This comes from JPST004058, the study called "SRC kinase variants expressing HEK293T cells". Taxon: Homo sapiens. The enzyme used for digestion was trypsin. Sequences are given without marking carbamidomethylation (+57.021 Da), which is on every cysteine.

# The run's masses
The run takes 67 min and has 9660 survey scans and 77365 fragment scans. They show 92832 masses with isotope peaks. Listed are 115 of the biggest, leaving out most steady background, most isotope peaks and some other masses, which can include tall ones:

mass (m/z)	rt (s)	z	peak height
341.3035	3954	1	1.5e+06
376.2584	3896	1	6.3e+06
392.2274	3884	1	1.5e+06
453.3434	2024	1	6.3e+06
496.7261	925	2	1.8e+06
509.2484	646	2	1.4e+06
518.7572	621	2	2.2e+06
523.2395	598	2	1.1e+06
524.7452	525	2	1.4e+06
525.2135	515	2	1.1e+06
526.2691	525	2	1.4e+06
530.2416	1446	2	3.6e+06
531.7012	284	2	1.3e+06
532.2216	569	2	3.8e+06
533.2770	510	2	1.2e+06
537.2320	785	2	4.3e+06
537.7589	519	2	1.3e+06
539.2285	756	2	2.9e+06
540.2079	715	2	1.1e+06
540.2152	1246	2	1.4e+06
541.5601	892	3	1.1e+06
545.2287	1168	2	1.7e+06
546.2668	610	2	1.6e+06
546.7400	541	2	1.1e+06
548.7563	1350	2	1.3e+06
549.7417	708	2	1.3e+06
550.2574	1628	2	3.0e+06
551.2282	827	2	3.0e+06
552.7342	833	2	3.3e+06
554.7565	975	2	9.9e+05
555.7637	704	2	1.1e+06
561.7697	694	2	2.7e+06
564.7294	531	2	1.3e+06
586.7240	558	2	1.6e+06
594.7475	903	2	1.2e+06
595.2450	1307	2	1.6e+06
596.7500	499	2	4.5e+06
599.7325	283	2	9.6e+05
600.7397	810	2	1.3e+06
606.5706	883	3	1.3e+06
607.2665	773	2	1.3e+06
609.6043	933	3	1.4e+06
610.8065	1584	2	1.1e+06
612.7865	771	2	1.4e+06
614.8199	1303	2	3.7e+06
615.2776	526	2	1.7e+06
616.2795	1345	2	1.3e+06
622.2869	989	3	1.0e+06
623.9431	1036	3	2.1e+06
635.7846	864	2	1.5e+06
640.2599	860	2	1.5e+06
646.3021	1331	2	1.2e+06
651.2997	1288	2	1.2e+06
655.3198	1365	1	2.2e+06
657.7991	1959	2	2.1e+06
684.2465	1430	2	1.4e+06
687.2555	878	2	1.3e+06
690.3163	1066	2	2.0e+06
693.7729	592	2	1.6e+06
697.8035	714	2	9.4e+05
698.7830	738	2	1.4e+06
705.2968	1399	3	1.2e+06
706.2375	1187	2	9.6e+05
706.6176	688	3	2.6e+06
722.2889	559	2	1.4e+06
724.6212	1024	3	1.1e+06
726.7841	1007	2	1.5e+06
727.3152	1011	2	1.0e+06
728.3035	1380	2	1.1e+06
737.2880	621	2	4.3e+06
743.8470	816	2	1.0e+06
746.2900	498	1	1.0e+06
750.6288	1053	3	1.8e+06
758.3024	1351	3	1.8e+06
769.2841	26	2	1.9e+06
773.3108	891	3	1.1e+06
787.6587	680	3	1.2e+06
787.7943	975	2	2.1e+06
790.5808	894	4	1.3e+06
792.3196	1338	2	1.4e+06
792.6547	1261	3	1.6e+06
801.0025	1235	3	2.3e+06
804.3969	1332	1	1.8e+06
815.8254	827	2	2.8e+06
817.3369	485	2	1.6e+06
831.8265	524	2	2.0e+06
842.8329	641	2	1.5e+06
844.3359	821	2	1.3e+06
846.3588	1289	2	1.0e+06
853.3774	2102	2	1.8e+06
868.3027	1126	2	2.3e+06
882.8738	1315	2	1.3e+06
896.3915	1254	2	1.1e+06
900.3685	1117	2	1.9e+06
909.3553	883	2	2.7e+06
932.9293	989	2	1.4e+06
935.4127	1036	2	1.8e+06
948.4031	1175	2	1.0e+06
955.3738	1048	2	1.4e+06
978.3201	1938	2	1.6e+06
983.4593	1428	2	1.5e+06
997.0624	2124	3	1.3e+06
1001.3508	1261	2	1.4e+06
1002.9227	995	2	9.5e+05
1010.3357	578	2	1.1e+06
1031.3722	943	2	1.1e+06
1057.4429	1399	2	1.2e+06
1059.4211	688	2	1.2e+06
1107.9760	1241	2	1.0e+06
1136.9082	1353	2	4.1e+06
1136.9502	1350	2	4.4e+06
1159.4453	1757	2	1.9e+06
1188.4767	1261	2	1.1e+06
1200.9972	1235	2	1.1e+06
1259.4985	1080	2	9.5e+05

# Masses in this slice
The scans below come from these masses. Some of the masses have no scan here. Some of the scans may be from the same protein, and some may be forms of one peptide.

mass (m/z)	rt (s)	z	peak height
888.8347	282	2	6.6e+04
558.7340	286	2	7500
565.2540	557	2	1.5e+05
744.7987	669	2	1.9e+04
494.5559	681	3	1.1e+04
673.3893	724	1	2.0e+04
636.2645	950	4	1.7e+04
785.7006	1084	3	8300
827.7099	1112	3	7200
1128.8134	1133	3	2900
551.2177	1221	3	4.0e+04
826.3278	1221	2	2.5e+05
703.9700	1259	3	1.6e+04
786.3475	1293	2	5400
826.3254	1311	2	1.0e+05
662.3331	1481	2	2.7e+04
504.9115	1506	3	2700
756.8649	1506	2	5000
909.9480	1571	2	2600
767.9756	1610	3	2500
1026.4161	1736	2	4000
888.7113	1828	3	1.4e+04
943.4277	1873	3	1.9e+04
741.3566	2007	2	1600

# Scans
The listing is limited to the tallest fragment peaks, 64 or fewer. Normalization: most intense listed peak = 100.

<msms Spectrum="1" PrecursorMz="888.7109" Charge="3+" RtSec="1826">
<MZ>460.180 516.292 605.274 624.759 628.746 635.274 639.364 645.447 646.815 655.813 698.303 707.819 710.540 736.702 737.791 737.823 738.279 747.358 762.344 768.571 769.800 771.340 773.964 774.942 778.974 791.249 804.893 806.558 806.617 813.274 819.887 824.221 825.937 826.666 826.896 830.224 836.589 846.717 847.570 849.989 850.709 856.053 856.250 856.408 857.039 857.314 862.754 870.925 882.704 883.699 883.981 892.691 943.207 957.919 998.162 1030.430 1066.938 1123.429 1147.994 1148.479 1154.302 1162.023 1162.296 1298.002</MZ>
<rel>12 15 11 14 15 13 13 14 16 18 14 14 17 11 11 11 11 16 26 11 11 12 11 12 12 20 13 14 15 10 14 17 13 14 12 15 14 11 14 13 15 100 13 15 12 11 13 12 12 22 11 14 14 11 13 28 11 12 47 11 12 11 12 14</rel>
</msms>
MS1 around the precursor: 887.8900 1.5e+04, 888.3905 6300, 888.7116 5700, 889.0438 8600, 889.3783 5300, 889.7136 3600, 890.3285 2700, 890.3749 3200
Likeliest peptide: [Gln->pyro-Glu]-QQDLHLESPQRQPEY[Phospho]SPES[Phospho]PR (prob. 20%) / [Gln->pyro-Glu]-QQDLHLESPQRQPEY[Phospho]S[Phospho]PESPR (prob. 10%) / [Gln->pyro-Glu]-QQDLHLESPQRQPEYS[Phospho]PES[Phospho]PR (prob. 10%)
Peak identities for the first candidate:
b5+: 605.27
b14-NH3++: 826.90
precursor-H3PO4+++: 856.05
precursor-H2O+++: 882.70
y16++: 1030.43
y9-H3PO4+: 1123.43
b19-H3PO4++: 1147.99

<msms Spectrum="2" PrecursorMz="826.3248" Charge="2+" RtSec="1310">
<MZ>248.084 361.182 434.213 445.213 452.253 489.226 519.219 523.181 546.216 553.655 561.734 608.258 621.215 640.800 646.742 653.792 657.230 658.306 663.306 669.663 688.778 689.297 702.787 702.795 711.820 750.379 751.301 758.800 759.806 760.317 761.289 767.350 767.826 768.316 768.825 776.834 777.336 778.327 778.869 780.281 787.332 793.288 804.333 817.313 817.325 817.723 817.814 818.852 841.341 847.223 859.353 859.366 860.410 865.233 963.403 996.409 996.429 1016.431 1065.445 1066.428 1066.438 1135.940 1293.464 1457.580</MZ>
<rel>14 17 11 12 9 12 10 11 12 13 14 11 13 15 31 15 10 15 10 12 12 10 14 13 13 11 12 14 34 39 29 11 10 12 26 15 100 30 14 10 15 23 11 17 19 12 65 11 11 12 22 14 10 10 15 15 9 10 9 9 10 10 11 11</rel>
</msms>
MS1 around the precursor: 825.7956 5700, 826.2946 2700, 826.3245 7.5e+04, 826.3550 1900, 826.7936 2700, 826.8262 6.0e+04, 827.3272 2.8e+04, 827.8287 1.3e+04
Likeliest peptide: HGSYEDAVHS[Phospho]GALND (prob. 99%)
Peak identities:
y2+: 248.08
y5+: 489.23
b11-H3PO4++: 561.73
b13-H3PO4++: 653.79
b13++: 702.79
b14-NH3++: 751.30
b14++: 759.81
precursor-H3PO4++: 777.34
y7+: 793.29
precursor-H2O++: 817.31
precursor-NH3++: 817.81
b8-H2O+: 841.34
b8+: 859.35
y9+: 963.40
b9+: 996.41
b10-H3PO4+: 1065.45
y13+: 1457.58

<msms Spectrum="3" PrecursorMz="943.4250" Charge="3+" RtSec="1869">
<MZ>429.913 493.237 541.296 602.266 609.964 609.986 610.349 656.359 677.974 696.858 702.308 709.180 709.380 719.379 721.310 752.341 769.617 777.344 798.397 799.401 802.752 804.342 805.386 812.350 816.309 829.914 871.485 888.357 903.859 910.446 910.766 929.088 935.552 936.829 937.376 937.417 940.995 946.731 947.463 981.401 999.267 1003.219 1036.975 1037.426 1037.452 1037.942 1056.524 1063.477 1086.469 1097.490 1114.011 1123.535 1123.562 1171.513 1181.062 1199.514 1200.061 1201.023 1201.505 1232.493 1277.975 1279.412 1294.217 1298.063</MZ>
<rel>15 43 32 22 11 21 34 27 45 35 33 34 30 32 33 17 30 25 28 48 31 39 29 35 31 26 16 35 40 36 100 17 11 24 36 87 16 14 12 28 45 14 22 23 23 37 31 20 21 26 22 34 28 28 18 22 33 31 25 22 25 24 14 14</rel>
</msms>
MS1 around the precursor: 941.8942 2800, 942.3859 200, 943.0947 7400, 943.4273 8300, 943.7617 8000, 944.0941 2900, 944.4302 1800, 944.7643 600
Likeliest peptide: NKQDDDLNCEPLSPHNIT[Phospho]PEPVSK picked at isotope +1 (prob. 20%) / NKQDDDLNCEPLS[Phospho]PHNITPEPVSK picked at isotope +1 (prob. 10%)
Peak identities for the first candidate:
y5-H2O+: 541.30
y6+: 656.36
y14++: 798.40
b7-NH3+: 812.35
precursor-H3PO4+++: 910.45
precursor-NH3+++: 937.42
b18-H3PO4++: 1037.45
b18++: 1086.47
y19++: 1114.01
y20++: 1171.51
b20++: 1199.51
b10+: 1232.49

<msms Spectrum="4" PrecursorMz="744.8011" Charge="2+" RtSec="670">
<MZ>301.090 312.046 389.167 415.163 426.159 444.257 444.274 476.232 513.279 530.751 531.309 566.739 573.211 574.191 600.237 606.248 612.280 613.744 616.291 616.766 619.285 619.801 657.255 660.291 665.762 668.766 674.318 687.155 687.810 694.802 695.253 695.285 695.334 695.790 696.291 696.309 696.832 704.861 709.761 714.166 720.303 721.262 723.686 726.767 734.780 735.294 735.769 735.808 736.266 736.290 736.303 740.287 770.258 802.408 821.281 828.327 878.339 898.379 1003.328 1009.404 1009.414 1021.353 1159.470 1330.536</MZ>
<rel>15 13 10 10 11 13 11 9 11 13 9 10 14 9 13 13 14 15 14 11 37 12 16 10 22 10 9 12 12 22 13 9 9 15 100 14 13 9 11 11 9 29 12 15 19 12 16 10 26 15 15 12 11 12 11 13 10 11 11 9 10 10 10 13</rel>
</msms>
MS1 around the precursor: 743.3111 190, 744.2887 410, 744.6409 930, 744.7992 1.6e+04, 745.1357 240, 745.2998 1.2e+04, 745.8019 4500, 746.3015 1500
Likeliest peptide: SASSEEASES[Phospho]PTAR (prob. 90%)
Peak identities:
y4+: 444.26
y5-H3PO4+: 513.28
b6-H2O+: 573.21
y11-NH3++: 613.74
y12-H3PO4++: 616.77
y12-NH3++: 657.26
y12++: 665.76
precursor-NH3++: 736.29
y6+: 740.29
b9+: 878.34
y8+: 898.38
y9-H2O+: 1009.40
y12+: 1330.54

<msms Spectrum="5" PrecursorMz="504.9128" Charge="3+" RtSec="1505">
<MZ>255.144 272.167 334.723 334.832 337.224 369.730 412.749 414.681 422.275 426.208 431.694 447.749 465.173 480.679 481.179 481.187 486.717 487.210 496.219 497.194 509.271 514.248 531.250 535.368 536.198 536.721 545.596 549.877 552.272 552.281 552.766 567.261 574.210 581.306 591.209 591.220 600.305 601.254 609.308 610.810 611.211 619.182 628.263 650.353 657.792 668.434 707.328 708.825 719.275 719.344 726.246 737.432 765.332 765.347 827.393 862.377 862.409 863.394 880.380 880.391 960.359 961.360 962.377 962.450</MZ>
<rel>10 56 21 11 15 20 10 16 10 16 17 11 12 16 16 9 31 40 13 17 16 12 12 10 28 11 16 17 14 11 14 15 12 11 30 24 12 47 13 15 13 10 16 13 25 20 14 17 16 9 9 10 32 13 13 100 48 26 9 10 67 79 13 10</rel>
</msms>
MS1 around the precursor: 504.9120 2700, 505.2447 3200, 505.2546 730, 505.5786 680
Likeliest peptide: VVIIQPHDDGS[Phospho]PR (prob. 99%)
Peak identities:
y2-NH3+: 255.14
y2+: 272.17
y8-H3PO4++: 431.69
int. PHDD: 465.17
y8++: 480.68
y8++ 13C: 481.18
b9++: 509.27
b5-H2O+: 535.37
y9-NH3++: 536.20
y10-H3PO4++: 552.27
y10++: 601.25
y5+: 611.21
y6-H3PO4+: 628.26
y11++: 657.79
y12++: 707.33
y6+: 726.25
y7-H3PO4+: 765.33
y8-H3PO4+: 862.38
y8+: 960.36
y8+ 13C: 961.36

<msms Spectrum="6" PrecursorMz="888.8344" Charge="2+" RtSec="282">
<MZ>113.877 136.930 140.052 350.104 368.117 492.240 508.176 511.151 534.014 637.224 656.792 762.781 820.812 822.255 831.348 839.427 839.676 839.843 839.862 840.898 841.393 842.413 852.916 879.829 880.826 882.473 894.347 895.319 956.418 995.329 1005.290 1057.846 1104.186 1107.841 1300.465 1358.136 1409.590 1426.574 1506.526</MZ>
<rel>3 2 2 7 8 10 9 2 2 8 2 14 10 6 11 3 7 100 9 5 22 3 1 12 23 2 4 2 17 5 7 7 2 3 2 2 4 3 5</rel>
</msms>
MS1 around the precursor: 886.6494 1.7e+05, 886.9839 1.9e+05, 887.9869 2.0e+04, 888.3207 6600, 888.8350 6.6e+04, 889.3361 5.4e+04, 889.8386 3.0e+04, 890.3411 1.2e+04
Likeliest peptide: HDDGTQS[Phospho]DSENAGAHR (prob. 55%) / HDDGT[Phospho]QSDSENAGAHR (prob. 30%)
Peak identities for the first candidate:
b3-H2O+: 350.10
b3+: 368.12
b5-H2O+: 508.18
b6-NH3+: 637.22
y14++: 762.78
precursor-H3PO4++: 839.84
y8+: 841.39
precursor-H2O++: 879.83
y9+: 956.42
b9-H2O+: 1005.29
y14-H3PO4+: 1426.57

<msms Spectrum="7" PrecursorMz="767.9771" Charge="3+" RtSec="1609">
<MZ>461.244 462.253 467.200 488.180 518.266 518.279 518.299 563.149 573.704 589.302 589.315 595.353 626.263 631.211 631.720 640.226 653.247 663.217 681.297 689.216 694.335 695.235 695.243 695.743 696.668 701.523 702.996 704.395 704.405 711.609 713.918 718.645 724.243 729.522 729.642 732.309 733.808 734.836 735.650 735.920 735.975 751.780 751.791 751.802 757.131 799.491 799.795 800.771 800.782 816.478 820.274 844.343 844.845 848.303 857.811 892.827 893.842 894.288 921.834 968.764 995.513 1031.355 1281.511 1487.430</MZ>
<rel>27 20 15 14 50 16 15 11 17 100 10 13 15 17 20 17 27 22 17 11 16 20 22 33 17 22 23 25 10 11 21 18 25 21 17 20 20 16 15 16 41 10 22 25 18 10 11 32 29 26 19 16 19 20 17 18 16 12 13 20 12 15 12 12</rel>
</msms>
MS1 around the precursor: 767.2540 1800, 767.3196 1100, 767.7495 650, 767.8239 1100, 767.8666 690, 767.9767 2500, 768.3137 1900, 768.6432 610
Likeliest peptide: S[Phospho]RTS[Phospho]VQT[Phospho]EDDQLIAGQSAR (prob. 35%) / S[Phospho]RT[Phospho]S[Phospho]VQTEDDQLIAGQSAR (prob. 30%) / S[Phospho]RT[Phospho]SVQT[Phospho]EDDQLIAGQSAR (prob. 10%) / SRT[Phospho]S[Phospho]VQT[Phospho]EDDQLIAGQSAR (prob. 10%)
Peak identities for the first candidate:
y4+: 461.24
y5+: 518.27
y6+: 589.30
b10-H3PO4++: 631.21
b11-H3PO4++: 695.24
b11-H3PO4++ 13C: 695.74
y13-NH3++: 733.81
b12-H3PO4++: 751.78
b12++: 800.77
b13-H2O++: 848.30
b14++: 892.83
b8-H3PO4+: 1031.36
b11+: 1487.43

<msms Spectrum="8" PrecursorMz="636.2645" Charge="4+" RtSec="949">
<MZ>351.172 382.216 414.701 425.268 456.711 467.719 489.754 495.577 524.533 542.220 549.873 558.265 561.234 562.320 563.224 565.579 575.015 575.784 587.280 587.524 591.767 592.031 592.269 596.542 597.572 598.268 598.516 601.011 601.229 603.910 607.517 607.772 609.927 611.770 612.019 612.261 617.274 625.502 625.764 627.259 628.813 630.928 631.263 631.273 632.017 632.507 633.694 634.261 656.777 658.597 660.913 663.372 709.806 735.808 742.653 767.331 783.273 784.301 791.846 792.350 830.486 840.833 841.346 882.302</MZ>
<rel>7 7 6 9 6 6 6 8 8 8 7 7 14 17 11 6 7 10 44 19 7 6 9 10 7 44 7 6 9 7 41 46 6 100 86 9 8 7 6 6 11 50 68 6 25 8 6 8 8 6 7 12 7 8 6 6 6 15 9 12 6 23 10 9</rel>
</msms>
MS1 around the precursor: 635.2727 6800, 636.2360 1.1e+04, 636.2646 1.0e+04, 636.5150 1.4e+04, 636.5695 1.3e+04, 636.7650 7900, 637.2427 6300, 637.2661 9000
Likeliest peptide: ERREEQT[Phospho]DTS[Phospho]DGESVTHHIR (prob. 45%) / ERREEQT[Phospho]DT[Phospho]SDGESVTHHIR (prob. 20%) / ERREEQTDT[Phospho]S[Phospho]DGESVTHHIR (prob. 10%) / ERREEQT[Phospho]DTSDGES[Phospho]VTHHIR (prob. 5%)
Peak identities for the first candidate:
b6++: 414.70
y3+: 425.27
y8++: 489.75
y4+: 562.32
y10++: 575.78
precursor-H3PO4++++: 611.77
precursor-H3PO4++++ 13C: 612.02
precursor-NH3++++: 632.02
b16+++: 660.91
y5+: 663.37
y12++: 709.81
y13++: 767.33
b14-NH3++: 882.30

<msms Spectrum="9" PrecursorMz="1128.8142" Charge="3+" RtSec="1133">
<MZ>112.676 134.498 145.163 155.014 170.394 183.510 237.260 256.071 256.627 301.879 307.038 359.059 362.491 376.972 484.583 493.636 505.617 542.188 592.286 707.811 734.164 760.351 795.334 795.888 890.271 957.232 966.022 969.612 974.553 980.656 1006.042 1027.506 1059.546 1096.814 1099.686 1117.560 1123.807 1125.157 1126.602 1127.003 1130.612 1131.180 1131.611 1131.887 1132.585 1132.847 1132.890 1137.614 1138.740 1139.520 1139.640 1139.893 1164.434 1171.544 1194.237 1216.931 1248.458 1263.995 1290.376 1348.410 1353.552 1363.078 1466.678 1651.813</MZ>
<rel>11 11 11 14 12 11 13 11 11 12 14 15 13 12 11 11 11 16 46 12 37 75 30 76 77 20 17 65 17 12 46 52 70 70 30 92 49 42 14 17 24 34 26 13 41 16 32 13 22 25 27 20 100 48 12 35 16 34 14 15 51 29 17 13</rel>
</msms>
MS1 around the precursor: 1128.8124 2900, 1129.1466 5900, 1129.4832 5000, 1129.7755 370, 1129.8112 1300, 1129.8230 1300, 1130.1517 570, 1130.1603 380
Likeliest peptide: unidentified

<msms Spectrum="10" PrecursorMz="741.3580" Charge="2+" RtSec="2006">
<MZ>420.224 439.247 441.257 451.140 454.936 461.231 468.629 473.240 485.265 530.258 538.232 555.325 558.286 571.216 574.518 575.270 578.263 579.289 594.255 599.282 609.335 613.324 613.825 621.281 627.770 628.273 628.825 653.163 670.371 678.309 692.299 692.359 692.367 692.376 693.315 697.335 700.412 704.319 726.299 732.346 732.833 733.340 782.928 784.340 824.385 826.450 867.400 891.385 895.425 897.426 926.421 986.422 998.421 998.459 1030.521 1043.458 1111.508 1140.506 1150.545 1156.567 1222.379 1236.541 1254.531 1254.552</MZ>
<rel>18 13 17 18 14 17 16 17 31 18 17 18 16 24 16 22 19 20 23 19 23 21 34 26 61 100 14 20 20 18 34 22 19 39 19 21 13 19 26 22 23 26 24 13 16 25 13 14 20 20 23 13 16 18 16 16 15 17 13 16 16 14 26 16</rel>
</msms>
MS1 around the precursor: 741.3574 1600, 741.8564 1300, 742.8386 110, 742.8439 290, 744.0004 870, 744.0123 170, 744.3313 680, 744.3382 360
Likeliest peptide: KVPDFLGS[Phospho]PGAEGK (prob. 90%)
Peak identities:
y5+: 461.23
int. PDFL: 473.24
y11-H3PO4++: 530.26
y6+: 558.29
b11++: 575.27
y12++: 627.77
precursor-H3PO4++: 692.37
b6+: 700.41
precursor-H2O++: 732.35
precursor-NH3++: 732.83
precursor-NH3++ 13C: 733.34
b8-H3PO4+: 826.45
y12-H3PO4+: 1156.57
y12-H2O+: 1236.54
y12+: 1254.53

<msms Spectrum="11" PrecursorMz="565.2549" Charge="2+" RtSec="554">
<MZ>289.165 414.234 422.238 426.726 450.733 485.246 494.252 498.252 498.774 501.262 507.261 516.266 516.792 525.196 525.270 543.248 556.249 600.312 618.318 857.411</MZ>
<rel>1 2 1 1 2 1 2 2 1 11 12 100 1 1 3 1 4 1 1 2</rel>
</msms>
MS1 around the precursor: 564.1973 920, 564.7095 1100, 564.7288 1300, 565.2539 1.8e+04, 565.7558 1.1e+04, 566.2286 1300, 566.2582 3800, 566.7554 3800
Likeliest peptide: TSS[Phospho]RESLNR (prob. 35%) / TS[Phospho]SRESLNR (prob. 35%) / T[Phospho]SSRESLNR (prob. 25%)
Peak identities for the first candidate:
y2+: 289.17
precursor-H3PO4++: 516.27
b5-H3PO4+: 543.25
precursor-H2O++: 556.25
y5-H2O+: 600.31
y5+: 618.32
b8-H3PO4+: 857.41

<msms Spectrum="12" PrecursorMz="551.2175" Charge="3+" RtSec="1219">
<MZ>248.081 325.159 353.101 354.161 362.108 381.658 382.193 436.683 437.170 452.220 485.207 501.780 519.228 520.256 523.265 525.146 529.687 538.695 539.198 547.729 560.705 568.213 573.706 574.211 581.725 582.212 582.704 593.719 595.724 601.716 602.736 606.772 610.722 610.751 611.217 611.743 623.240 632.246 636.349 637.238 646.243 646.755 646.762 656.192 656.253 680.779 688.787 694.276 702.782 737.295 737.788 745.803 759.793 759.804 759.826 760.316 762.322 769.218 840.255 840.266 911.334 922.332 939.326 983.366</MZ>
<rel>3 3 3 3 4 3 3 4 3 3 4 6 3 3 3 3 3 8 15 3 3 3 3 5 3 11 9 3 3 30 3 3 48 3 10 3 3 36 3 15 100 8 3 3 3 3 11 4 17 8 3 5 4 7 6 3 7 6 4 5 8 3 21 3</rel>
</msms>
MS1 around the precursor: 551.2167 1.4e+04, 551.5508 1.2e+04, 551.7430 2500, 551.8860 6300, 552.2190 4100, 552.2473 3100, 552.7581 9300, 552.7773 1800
Likeliest peptide: HGSY[Phospho]EDAVHSGALND (prob. 99%)
Peak identities:
b4+: 525.15
b9-H2O++: 529.69
b9++: 538.70
b10++: 582.21
b11-H2O++: 601.72
b11++: 610.72
b12-H2O++: 637.24
b12++: 646.24
b13++: 702.78
b14++: 759.80
b6+: 769.22
b7+: 840.26
a8+: 911.33
b8+: 939.33

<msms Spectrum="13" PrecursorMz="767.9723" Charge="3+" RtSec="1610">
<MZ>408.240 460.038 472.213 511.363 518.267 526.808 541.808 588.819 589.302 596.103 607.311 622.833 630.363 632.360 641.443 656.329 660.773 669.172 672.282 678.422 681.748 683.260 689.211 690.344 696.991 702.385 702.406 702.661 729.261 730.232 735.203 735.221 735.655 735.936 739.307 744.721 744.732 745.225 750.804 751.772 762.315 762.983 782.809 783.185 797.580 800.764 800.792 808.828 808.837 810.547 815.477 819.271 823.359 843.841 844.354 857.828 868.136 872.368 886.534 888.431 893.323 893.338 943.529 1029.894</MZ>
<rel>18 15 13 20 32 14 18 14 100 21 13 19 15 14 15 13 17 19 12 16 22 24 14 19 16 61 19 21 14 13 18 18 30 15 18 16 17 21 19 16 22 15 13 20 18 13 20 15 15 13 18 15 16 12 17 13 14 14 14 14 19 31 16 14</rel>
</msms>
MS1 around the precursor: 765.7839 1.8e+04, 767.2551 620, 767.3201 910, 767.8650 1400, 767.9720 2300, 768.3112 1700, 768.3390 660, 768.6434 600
Likeliest peptide: S[Phospho]RTS[Phospho]VQT[Phospho]EDDQLIAGQSAR (prob. 40%) / S[Phospho]RT[Phospho]SVQT[Phospho]EDDQLIAGQSAR (prob. 15%) / S[Phospho]RT[Phospho]S[Phospho]VQTEDDQLIAGQSAR (prob. 10%) / SRT[Phospho]S[Phospho]VQT[Phospho]EDDQLIAGQSAR (prob. 10%)
Peak identities for the first candidate:
y8++: 408.24
y5+: 518.27
y6+: 589.30
y7+: 702.39
b11-H2O++: 735.22
b12-H3PO4++: 751.77
b12++: 800.76
y8+: 815.48
b6+: 819.27
b14-H3PO4++: 843.84
y9+: 943.53

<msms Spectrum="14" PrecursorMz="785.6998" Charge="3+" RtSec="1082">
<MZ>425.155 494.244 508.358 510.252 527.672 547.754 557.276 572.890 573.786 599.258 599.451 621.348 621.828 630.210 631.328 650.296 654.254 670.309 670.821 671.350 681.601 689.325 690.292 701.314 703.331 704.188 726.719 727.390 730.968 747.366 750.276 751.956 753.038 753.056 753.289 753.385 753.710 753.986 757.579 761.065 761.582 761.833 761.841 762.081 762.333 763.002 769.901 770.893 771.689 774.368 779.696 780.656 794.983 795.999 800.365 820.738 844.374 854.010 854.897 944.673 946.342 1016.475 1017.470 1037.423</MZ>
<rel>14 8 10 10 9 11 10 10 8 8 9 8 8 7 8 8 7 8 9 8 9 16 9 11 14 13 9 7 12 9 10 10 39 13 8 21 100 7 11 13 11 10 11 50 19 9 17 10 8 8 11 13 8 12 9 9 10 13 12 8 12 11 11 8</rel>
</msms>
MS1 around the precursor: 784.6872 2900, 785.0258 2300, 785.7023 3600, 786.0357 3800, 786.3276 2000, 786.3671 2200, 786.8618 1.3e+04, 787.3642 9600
Likeliest peptide: TRS[Phospho]PKS[Phospho]PTPVKPTEPCTPSK (prob. 60%) / T[Phospho]RSPKS[Phospho]PTPVKPTEPCTPSK (prob. 20%)
Peak identities for the first candidate:
b3+: 425.16
b10-H3PO4++: 557.28
b5+: 650.30
b11++: 670.31
y6+: 689.33
precursor-H3PO4+++: 753.04
y14++: 769.90
precursor-H2O+++: 779.70
y7-H2O+: 800.37
y9+: 1016.48
y9+ 13C: 1017.47

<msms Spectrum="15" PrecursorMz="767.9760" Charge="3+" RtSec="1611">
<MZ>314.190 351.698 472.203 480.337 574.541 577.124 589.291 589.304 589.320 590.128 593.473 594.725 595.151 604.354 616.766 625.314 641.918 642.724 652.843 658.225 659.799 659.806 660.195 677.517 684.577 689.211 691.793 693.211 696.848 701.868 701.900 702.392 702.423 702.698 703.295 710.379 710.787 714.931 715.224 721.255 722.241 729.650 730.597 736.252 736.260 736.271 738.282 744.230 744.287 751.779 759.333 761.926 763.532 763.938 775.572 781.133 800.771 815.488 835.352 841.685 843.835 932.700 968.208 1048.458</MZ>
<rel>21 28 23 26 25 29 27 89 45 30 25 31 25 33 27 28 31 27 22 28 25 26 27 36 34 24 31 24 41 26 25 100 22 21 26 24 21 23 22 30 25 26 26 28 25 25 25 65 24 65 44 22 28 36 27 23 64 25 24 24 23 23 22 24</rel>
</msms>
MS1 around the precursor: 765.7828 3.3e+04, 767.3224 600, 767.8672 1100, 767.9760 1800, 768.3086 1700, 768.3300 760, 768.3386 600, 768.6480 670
Likeliest peptide: S[Phospho]RTS[Phospho]VQT[Phospho]EDDQLIAGQSAR (prob. 25%) / S[Phospho]RT[Phospho]S[Phospho]VQTEDDQLIAGQSAR (prob. 15%) / S[Phospho]RT[Phospho]SVQT[Phospho]EDDQLIAGQSAR (prob. 10%) / SRT[Phospho]S[Phospho]VQT[Phospho]EDDQLIAGQSAR (prob. 5%)
Peak identities for the first candidate:
y7++: 351.70
int. DDQL: 472.20
y6+: 589.30
y7+: 702.39
b11++: 744.23
b12-H3PO4++: 751.78
b12++: 800.77
b14-H3PO4++: 843.84

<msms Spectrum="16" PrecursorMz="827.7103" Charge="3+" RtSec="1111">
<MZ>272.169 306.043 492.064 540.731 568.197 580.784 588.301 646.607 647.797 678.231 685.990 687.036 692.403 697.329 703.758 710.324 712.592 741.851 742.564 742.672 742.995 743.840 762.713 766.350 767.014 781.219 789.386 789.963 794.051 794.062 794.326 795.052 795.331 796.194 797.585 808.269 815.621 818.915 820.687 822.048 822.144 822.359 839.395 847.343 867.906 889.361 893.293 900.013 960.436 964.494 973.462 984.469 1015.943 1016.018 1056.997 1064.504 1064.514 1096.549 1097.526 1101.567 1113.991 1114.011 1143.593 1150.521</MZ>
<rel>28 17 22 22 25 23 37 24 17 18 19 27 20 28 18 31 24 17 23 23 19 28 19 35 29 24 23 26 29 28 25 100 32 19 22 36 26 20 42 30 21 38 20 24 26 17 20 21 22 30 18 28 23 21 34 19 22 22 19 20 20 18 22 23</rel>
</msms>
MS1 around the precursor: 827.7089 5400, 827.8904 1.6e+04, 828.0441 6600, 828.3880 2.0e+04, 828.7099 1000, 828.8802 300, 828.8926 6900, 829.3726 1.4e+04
Likeliest peptide: SPAPVQS[Phospho]PRPQSQPPHSSPS[Phospho]PR (prob. 25%) / SPAPVQS[Phospho]PRPQSQPPHSS[Phospho]PSPR (prob. 25%) / SPAPVQS[Phospho]PRPQS[Phospho]QPPHSSPSPR (prob. 15%) / SPAPVQS[Phospho]PRPQSQPPHS[Phospho]SPSPR (prob. 5%)
Peak identities for the first candidate:
y2+: 272.17
b12-H2O++: 647.80
y20+++: 766.35
precursor-H3PO4+++: 795.05
y15-H3PO4++: 818.92
precursor-NH3+++: 822.05
y7+: 847.34
y15++: 867.91
b18++: 973.46
y19-H3PO4++: 1064.50
b10+: 1097.53

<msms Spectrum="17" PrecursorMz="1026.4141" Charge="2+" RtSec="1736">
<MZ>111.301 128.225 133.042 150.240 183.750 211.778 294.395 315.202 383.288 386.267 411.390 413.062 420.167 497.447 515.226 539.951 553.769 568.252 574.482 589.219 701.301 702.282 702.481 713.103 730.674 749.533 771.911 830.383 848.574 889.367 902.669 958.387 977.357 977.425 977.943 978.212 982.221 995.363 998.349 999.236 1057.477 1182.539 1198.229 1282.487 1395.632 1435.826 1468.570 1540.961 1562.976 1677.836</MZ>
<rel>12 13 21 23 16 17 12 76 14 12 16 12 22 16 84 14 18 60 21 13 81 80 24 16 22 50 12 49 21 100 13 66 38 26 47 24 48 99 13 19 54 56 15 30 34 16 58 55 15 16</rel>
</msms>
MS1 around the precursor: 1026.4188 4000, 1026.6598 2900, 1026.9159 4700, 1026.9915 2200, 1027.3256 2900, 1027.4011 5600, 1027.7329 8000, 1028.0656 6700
Likeliest peptide: AEQWADAADVS[Phospho]GPDDEPAK (prob. 90%)
Peak identities:
y3+: 315.20
b4+: 515.23
b5-H2O+: 568.25
b6+: 701.30
b9+: 958.39
y9-H2O+: 977.36
precursor-H3PO4++: 977.43
y9+: 995.36
b10+: 1057.48
y12-H3PO4+: 1182.54

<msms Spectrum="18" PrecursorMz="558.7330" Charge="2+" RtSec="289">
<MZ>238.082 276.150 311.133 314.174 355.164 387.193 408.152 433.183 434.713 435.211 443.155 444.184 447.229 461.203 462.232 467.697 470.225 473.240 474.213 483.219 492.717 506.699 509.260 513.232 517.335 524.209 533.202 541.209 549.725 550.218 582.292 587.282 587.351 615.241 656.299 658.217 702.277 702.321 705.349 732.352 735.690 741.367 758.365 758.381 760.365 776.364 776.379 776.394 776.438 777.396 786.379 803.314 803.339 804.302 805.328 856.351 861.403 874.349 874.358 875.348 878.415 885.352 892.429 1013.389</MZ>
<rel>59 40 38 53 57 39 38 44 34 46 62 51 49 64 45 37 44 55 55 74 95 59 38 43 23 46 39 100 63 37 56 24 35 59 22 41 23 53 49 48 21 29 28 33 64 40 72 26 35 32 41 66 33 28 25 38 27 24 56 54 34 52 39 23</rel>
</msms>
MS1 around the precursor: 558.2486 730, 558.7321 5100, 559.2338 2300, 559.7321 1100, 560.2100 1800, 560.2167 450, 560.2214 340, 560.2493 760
Likeliest peptide: NQATSATS[Phospho]EK (prob. 85%) / NQATSAT[Phospho]SEK (prob. 10%)
Peak identities for the first candidate:
y2+: 276.15
y3+: 443.16
precursor-H2O++: 549.73
precursor-NH3++: 550.22
y5+: 615.24
b7-H2O+: 656.30
y6+: 702.28
y7-H3PO4+: 705.35
y8-H3PO4+: 776.38
y7+: 803.31
y8-H2O+: 856.35
y8+: 874.36

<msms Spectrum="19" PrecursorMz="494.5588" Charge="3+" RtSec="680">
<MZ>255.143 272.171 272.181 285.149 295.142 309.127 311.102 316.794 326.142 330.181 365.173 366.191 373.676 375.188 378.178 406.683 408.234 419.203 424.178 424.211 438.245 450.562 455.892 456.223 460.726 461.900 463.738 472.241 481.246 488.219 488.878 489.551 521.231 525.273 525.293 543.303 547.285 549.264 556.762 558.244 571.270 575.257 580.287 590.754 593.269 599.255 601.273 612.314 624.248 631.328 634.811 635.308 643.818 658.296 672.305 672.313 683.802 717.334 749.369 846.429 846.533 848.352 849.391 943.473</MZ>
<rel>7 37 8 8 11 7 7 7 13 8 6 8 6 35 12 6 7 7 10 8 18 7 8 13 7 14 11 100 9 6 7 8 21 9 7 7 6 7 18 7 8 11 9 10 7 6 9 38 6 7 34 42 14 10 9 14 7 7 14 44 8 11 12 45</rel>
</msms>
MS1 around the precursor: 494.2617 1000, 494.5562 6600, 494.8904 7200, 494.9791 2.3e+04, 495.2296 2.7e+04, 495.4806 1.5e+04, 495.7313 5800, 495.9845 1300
Likeliest peptide: PQSQPPHSSPS[Phospho]PR (prob. 85%) / PQSQPPHSS[Phospho]PSPR (prob. 10%)
Peak identities for the first candidate:
y2-NH3+: 255.14
y2+: 272.17
b3-H2O+: 295.14
y7-H3PO4++: 375.19
b7-NH3++: 378.18
int. PPHS: 419.20
y7++: 424.18
y4-H3PO4+: 438.25
precursor-H3PO4+++: 461.90
y9-H3PO4++: 472.24
precursor-NH3+++: 488.88
y9++: 521.23
y5-H3PO4+: 525.27
b11-H3PO4++: 556.76
y6-H3PO4+: 612.31
b6+: 635.31
y12-H3PO4++: 643.82
y12-H2O++: 683.80
y7-H3PO4+: 749.37
y8-H3PO4+: 846.43
y9-H3PO4+: 943.47

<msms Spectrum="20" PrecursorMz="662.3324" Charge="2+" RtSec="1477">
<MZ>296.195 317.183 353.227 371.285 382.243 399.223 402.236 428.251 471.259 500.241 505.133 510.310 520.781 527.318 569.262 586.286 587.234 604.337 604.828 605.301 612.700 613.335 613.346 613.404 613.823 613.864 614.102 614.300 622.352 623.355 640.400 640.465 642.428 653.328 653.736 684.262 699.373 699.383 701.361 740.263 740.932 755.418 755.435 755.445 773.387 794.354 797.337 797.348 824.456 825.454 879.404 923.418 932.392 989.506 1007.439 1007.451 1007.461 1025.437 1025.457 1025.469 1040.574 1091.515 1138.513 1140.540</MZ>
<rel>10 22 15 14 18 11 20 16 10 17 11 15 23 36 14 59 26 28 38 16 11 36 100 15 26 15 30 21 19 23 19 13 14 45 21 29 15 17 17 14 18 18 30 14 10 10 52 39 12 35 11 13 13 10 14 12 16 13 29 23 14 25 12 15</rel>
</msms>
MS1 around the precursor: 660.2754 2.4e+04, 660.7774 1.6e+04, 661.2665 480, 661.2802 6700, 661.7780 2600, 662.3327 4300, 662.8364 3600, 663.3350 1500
Likeliest peptide: GKIEVLDS[Phospho]PASK (prob. 98%)
Peak identities:
y4+: 402.24
b4+: 428.25
y5-H3PO4+: 471.26
y10-H3PO4++: 520.78
b5+: 527.32
y6-H3PO4+: 586.29
precursor-H3PO4++: 613.35
b6+: 640.40
precursor-H2O++: 653.33
y6+: 684.26
y7-H3PO4+: 699.37
b7+: 755.44
y7+: 797.35
b8-H3PO4+: 824.46
y9-H2O+: 1007.44
y9+: 1025.46
y10-H3PO4+: 1040.57

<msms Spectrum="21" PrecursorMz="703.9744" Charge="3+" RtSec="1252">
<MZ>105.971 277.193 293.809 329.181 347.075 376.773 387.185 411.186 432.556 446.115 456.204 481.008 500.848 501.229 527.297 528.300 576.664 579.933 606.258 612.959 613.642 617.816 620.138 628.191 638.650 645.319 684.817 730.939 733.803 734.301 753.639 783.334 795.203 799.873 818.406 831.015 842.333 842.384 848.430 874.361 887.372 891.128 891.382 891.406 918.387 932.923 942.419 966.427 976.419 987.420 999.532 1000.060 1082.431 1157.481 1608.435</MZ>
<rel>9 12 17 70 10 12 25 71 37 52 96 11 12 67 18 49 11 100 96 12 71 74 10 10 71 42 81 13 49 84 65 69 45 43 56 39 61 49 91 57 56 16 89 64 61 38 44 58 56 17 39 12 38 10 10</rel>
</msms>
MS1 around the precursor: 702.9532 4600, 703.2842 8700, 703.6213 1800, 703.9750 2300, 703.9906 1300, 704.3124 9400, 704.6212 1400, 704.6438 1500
Likeliest peptide: ASVASEVS[Phospho]TTSS[Phospho]TSKPPTGR (prob. 15%) / ASVASEVS[Phospho]TTSSTS[Phospho]KPPTGR (prob. 10%) / ASVASEVST[Phospho]TSS[Phospho]TSKPPTGR (prob. 10%) / ASVASEVS[Phospho]TTS[Phospho]STSKPPTGR (prob. 10%)
Peak identities for the first candidate:
b4+: 329.18
int. VASE: 387.19
y5+: 527.30
y13-H3PO4++: 684.82
y13++: 733.80
y13++ 13C: 734.30
y14++: 783.33
y16-H3PO4++: 842.38
y16++: 891.38
y17-NH3++: 918.39
y18++: 976.42
y10-H3PO4+: 999.53
b11-H2O+: 1082.43

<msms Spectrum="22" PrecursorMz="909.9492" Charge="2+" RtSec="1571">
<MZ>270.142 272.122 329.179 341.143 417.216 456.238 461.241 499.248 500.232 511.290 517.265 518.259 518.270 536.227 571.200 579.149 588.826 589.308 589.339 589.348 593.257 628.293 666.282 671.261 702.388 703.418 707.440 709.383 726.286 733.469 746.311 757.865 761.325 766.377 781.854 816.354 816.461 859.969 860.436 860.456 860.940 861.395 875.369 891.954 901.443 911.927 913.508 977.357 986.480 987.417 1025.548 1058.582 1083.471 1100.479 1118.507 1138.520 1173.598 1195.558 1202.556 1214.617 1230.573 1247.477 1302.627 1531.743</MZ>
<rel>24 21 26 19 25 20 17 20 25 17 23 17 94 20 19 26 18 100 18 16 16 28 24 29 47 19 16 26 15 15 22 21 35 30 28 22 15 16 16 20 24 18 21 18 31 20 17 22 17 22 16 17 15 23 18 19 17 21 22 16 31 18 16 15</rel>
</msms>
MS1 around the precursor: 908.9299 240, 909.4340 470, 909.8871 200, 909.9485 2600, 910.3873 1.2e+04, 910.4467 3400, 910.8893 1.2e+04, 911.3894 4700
Likeliest peptide: TSVQTEDDQLIAGQSAR (prob. 99%)
Peak identities:
b3-H2O+: 270.14
y4+: 461.24
b5-H2O+: 499.25
b5-NH3+: 500.23
b5+: 517.27
y5+: 518.27
y6+: 589.31
b6-H2O+: 628.29
y7+: 702.39
y14-NH3++: 757.87
b7+: 761.33
y14++: 766.38
precursor-NH3++: 901.44
b10-NH3+: 1100.48
y11+: 1173.60
b11+: 1230.57
y12+: 1302.63
y14+: 1531.74

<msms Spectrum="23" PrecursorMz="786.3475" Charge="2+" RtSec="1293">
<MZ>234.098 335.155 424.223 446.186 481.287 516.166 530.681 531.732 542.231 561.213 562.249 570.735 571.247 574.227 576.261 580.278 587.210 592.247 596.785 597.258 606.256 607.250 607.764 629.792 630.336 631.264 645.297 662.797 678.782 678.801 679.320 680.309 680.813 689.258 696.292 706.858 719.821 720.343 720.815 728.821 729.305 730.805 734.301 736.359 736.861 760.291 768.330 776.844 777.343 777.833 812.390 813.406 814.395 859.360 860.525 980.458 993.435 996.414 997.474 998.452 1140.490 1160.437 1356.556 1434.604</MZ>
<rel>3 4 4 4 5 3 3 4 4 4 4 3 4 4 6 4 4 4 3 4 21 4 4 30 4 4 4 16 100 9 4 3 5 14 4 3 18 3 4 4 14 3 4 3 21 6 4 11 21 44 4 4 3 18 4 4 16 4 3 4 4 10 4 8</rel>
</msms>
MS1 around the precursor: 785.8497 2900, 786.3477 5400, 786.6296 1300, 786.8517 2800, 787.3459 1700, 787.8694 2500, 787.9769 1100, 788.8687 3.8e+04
Against scan 12, this peptide measures about 79.95 Da lighter. Shifted by that mass, divided by the ion's charge: scan 12's b6+ to 689.26, b7+ to 760.29, b8+ to 859.36, b10++ to 542.23, b11++ to 570.74.
Likeliest peptide: HGSYEDAVHSGALND (prob. 90%)
Peak identities:
b10++: 542.23
b11++: 570.74
b5+: 574.23
y6+: 576.26
b12-H2O++: 597.26
b12++: 606.26
b13++: 662.80
b6+: 689.26
y7-NH3+: 696.29
b14++: 719.82
b7+: 760.29
precursor-H2O++: 777.34
precursor-NH3++: 777.83
y8+: 812.39
b8+: 859.36
y10-H2O+: 980.46
b9+: 996.41
y10+: 998.45
b11+: 1140.49
y14+: 1434.60

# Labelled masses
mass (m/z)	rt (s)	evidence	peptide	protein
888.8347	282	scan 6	HDDGTQS[Phospho]DSENAGAHR (site uncertain)	CEP170
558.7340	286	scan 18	NQATSATS[Phospho]EK (site uncertain)	CEP170
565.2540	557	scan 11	TSS[Phospho]RESLNR (site uncertain)	GOLGA4
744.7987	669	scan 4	SASSEEASES[Phospho]PTAR	BCORL1
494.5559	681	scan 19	PQSQPPHSSPS[Phospho]PR (site uncertain)	CREBBP (or a close relative)
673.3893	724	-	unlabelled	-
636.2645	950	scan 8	ERREEQT[Phospho]DTS[Phospho]DGESVTHHIR (site uncertain)	GNL1
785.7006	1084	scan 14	TRS[Phospho]PKS[Phospho]PTPVKPTEPCTPSK (uncertain)	BCORL1, if the peptide is right
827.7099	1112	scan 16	SPAPVQS[Phospho]PRPQSQPPHSSPS[Phospho]PR (only a guess)	CREBBP, if the peptide is right
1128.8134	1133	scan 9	unlabelled	-
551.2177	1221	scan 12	HGSY[Phospho]EDAVHSGALND	TCP1
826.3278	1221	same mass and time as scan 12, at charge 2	HGSY[Phospho]EDAVHSGALND	TCP1
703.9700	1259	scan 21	ASVASEVS[Phospho]TTSS[Phospho]TSKPPTGR (only a guess)	CEP170, if the peptide is right
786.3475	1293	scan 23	HGSYEDAVHSGALND	TCP1
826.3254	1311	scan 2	HGSYEDAVHS[Phospho]GALND	TCP1
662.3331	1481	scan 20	GKIEVLDS[Phospho]PASK	NOPCHAP1
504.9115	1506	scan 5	VVIIQPHDDGS[Phospho]PR	SIPA1L2
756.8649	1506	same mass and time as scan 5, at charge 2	VVIIQPHDDGS[Phospho]PR	SIPA1L2
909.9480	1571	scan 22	TSVQTEDDQLIAGQSAR	CTNNA1 (or a close relative)
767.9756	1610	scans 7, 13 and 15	S[Phospho]RTS[Phospho]VQT[Phospho]EDDQLIAGQSAR (site uncertain)	CTNNA1 (or a close relative)
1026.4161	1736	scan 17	AEQWADAADVS[Phospho]GPDDEPAK	SIPA1L2
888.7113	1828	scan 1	[Gln->pyro-Glu]-QQDLHLESPQRQPEY[Phospho]SPES[Phospho]PR (only a guess)	CCDC86, if the peptide is right
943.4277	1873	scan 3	NKQDDDLNCEPLSPHNIT[Phospho]PEPVSK picked at isotope +1 (only a guess)	ATF7IP, if the peptide is right
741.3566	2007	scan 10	KVPDFLGS[Phospho]PGAEGK	IFT140

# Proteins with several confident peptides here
- Scans 5 and 17: 2 peptides of Signal-induced proliferation-associated 1-like protein 2 (SIPA1L2, Q9P2F8). These scans cover residues 1019-1031 and 1294-1312 of its 1722 residues.
- Scans 6 and 18: 2 peptides of Centrosomal protein of 170 kDa (CEP170, Q5SW79). These scans cover residues 373-388 and 481-490 of its 1584 residues. Scan 21 may belong here too.
- Scans 7, 13 and 22: 2 peptides of Catenin alpha-1 (CTNNA1, P35221). These scans cover residues 652-670 of its 906 residues. Each could also come from a close relative. Scan 15 may belong here too.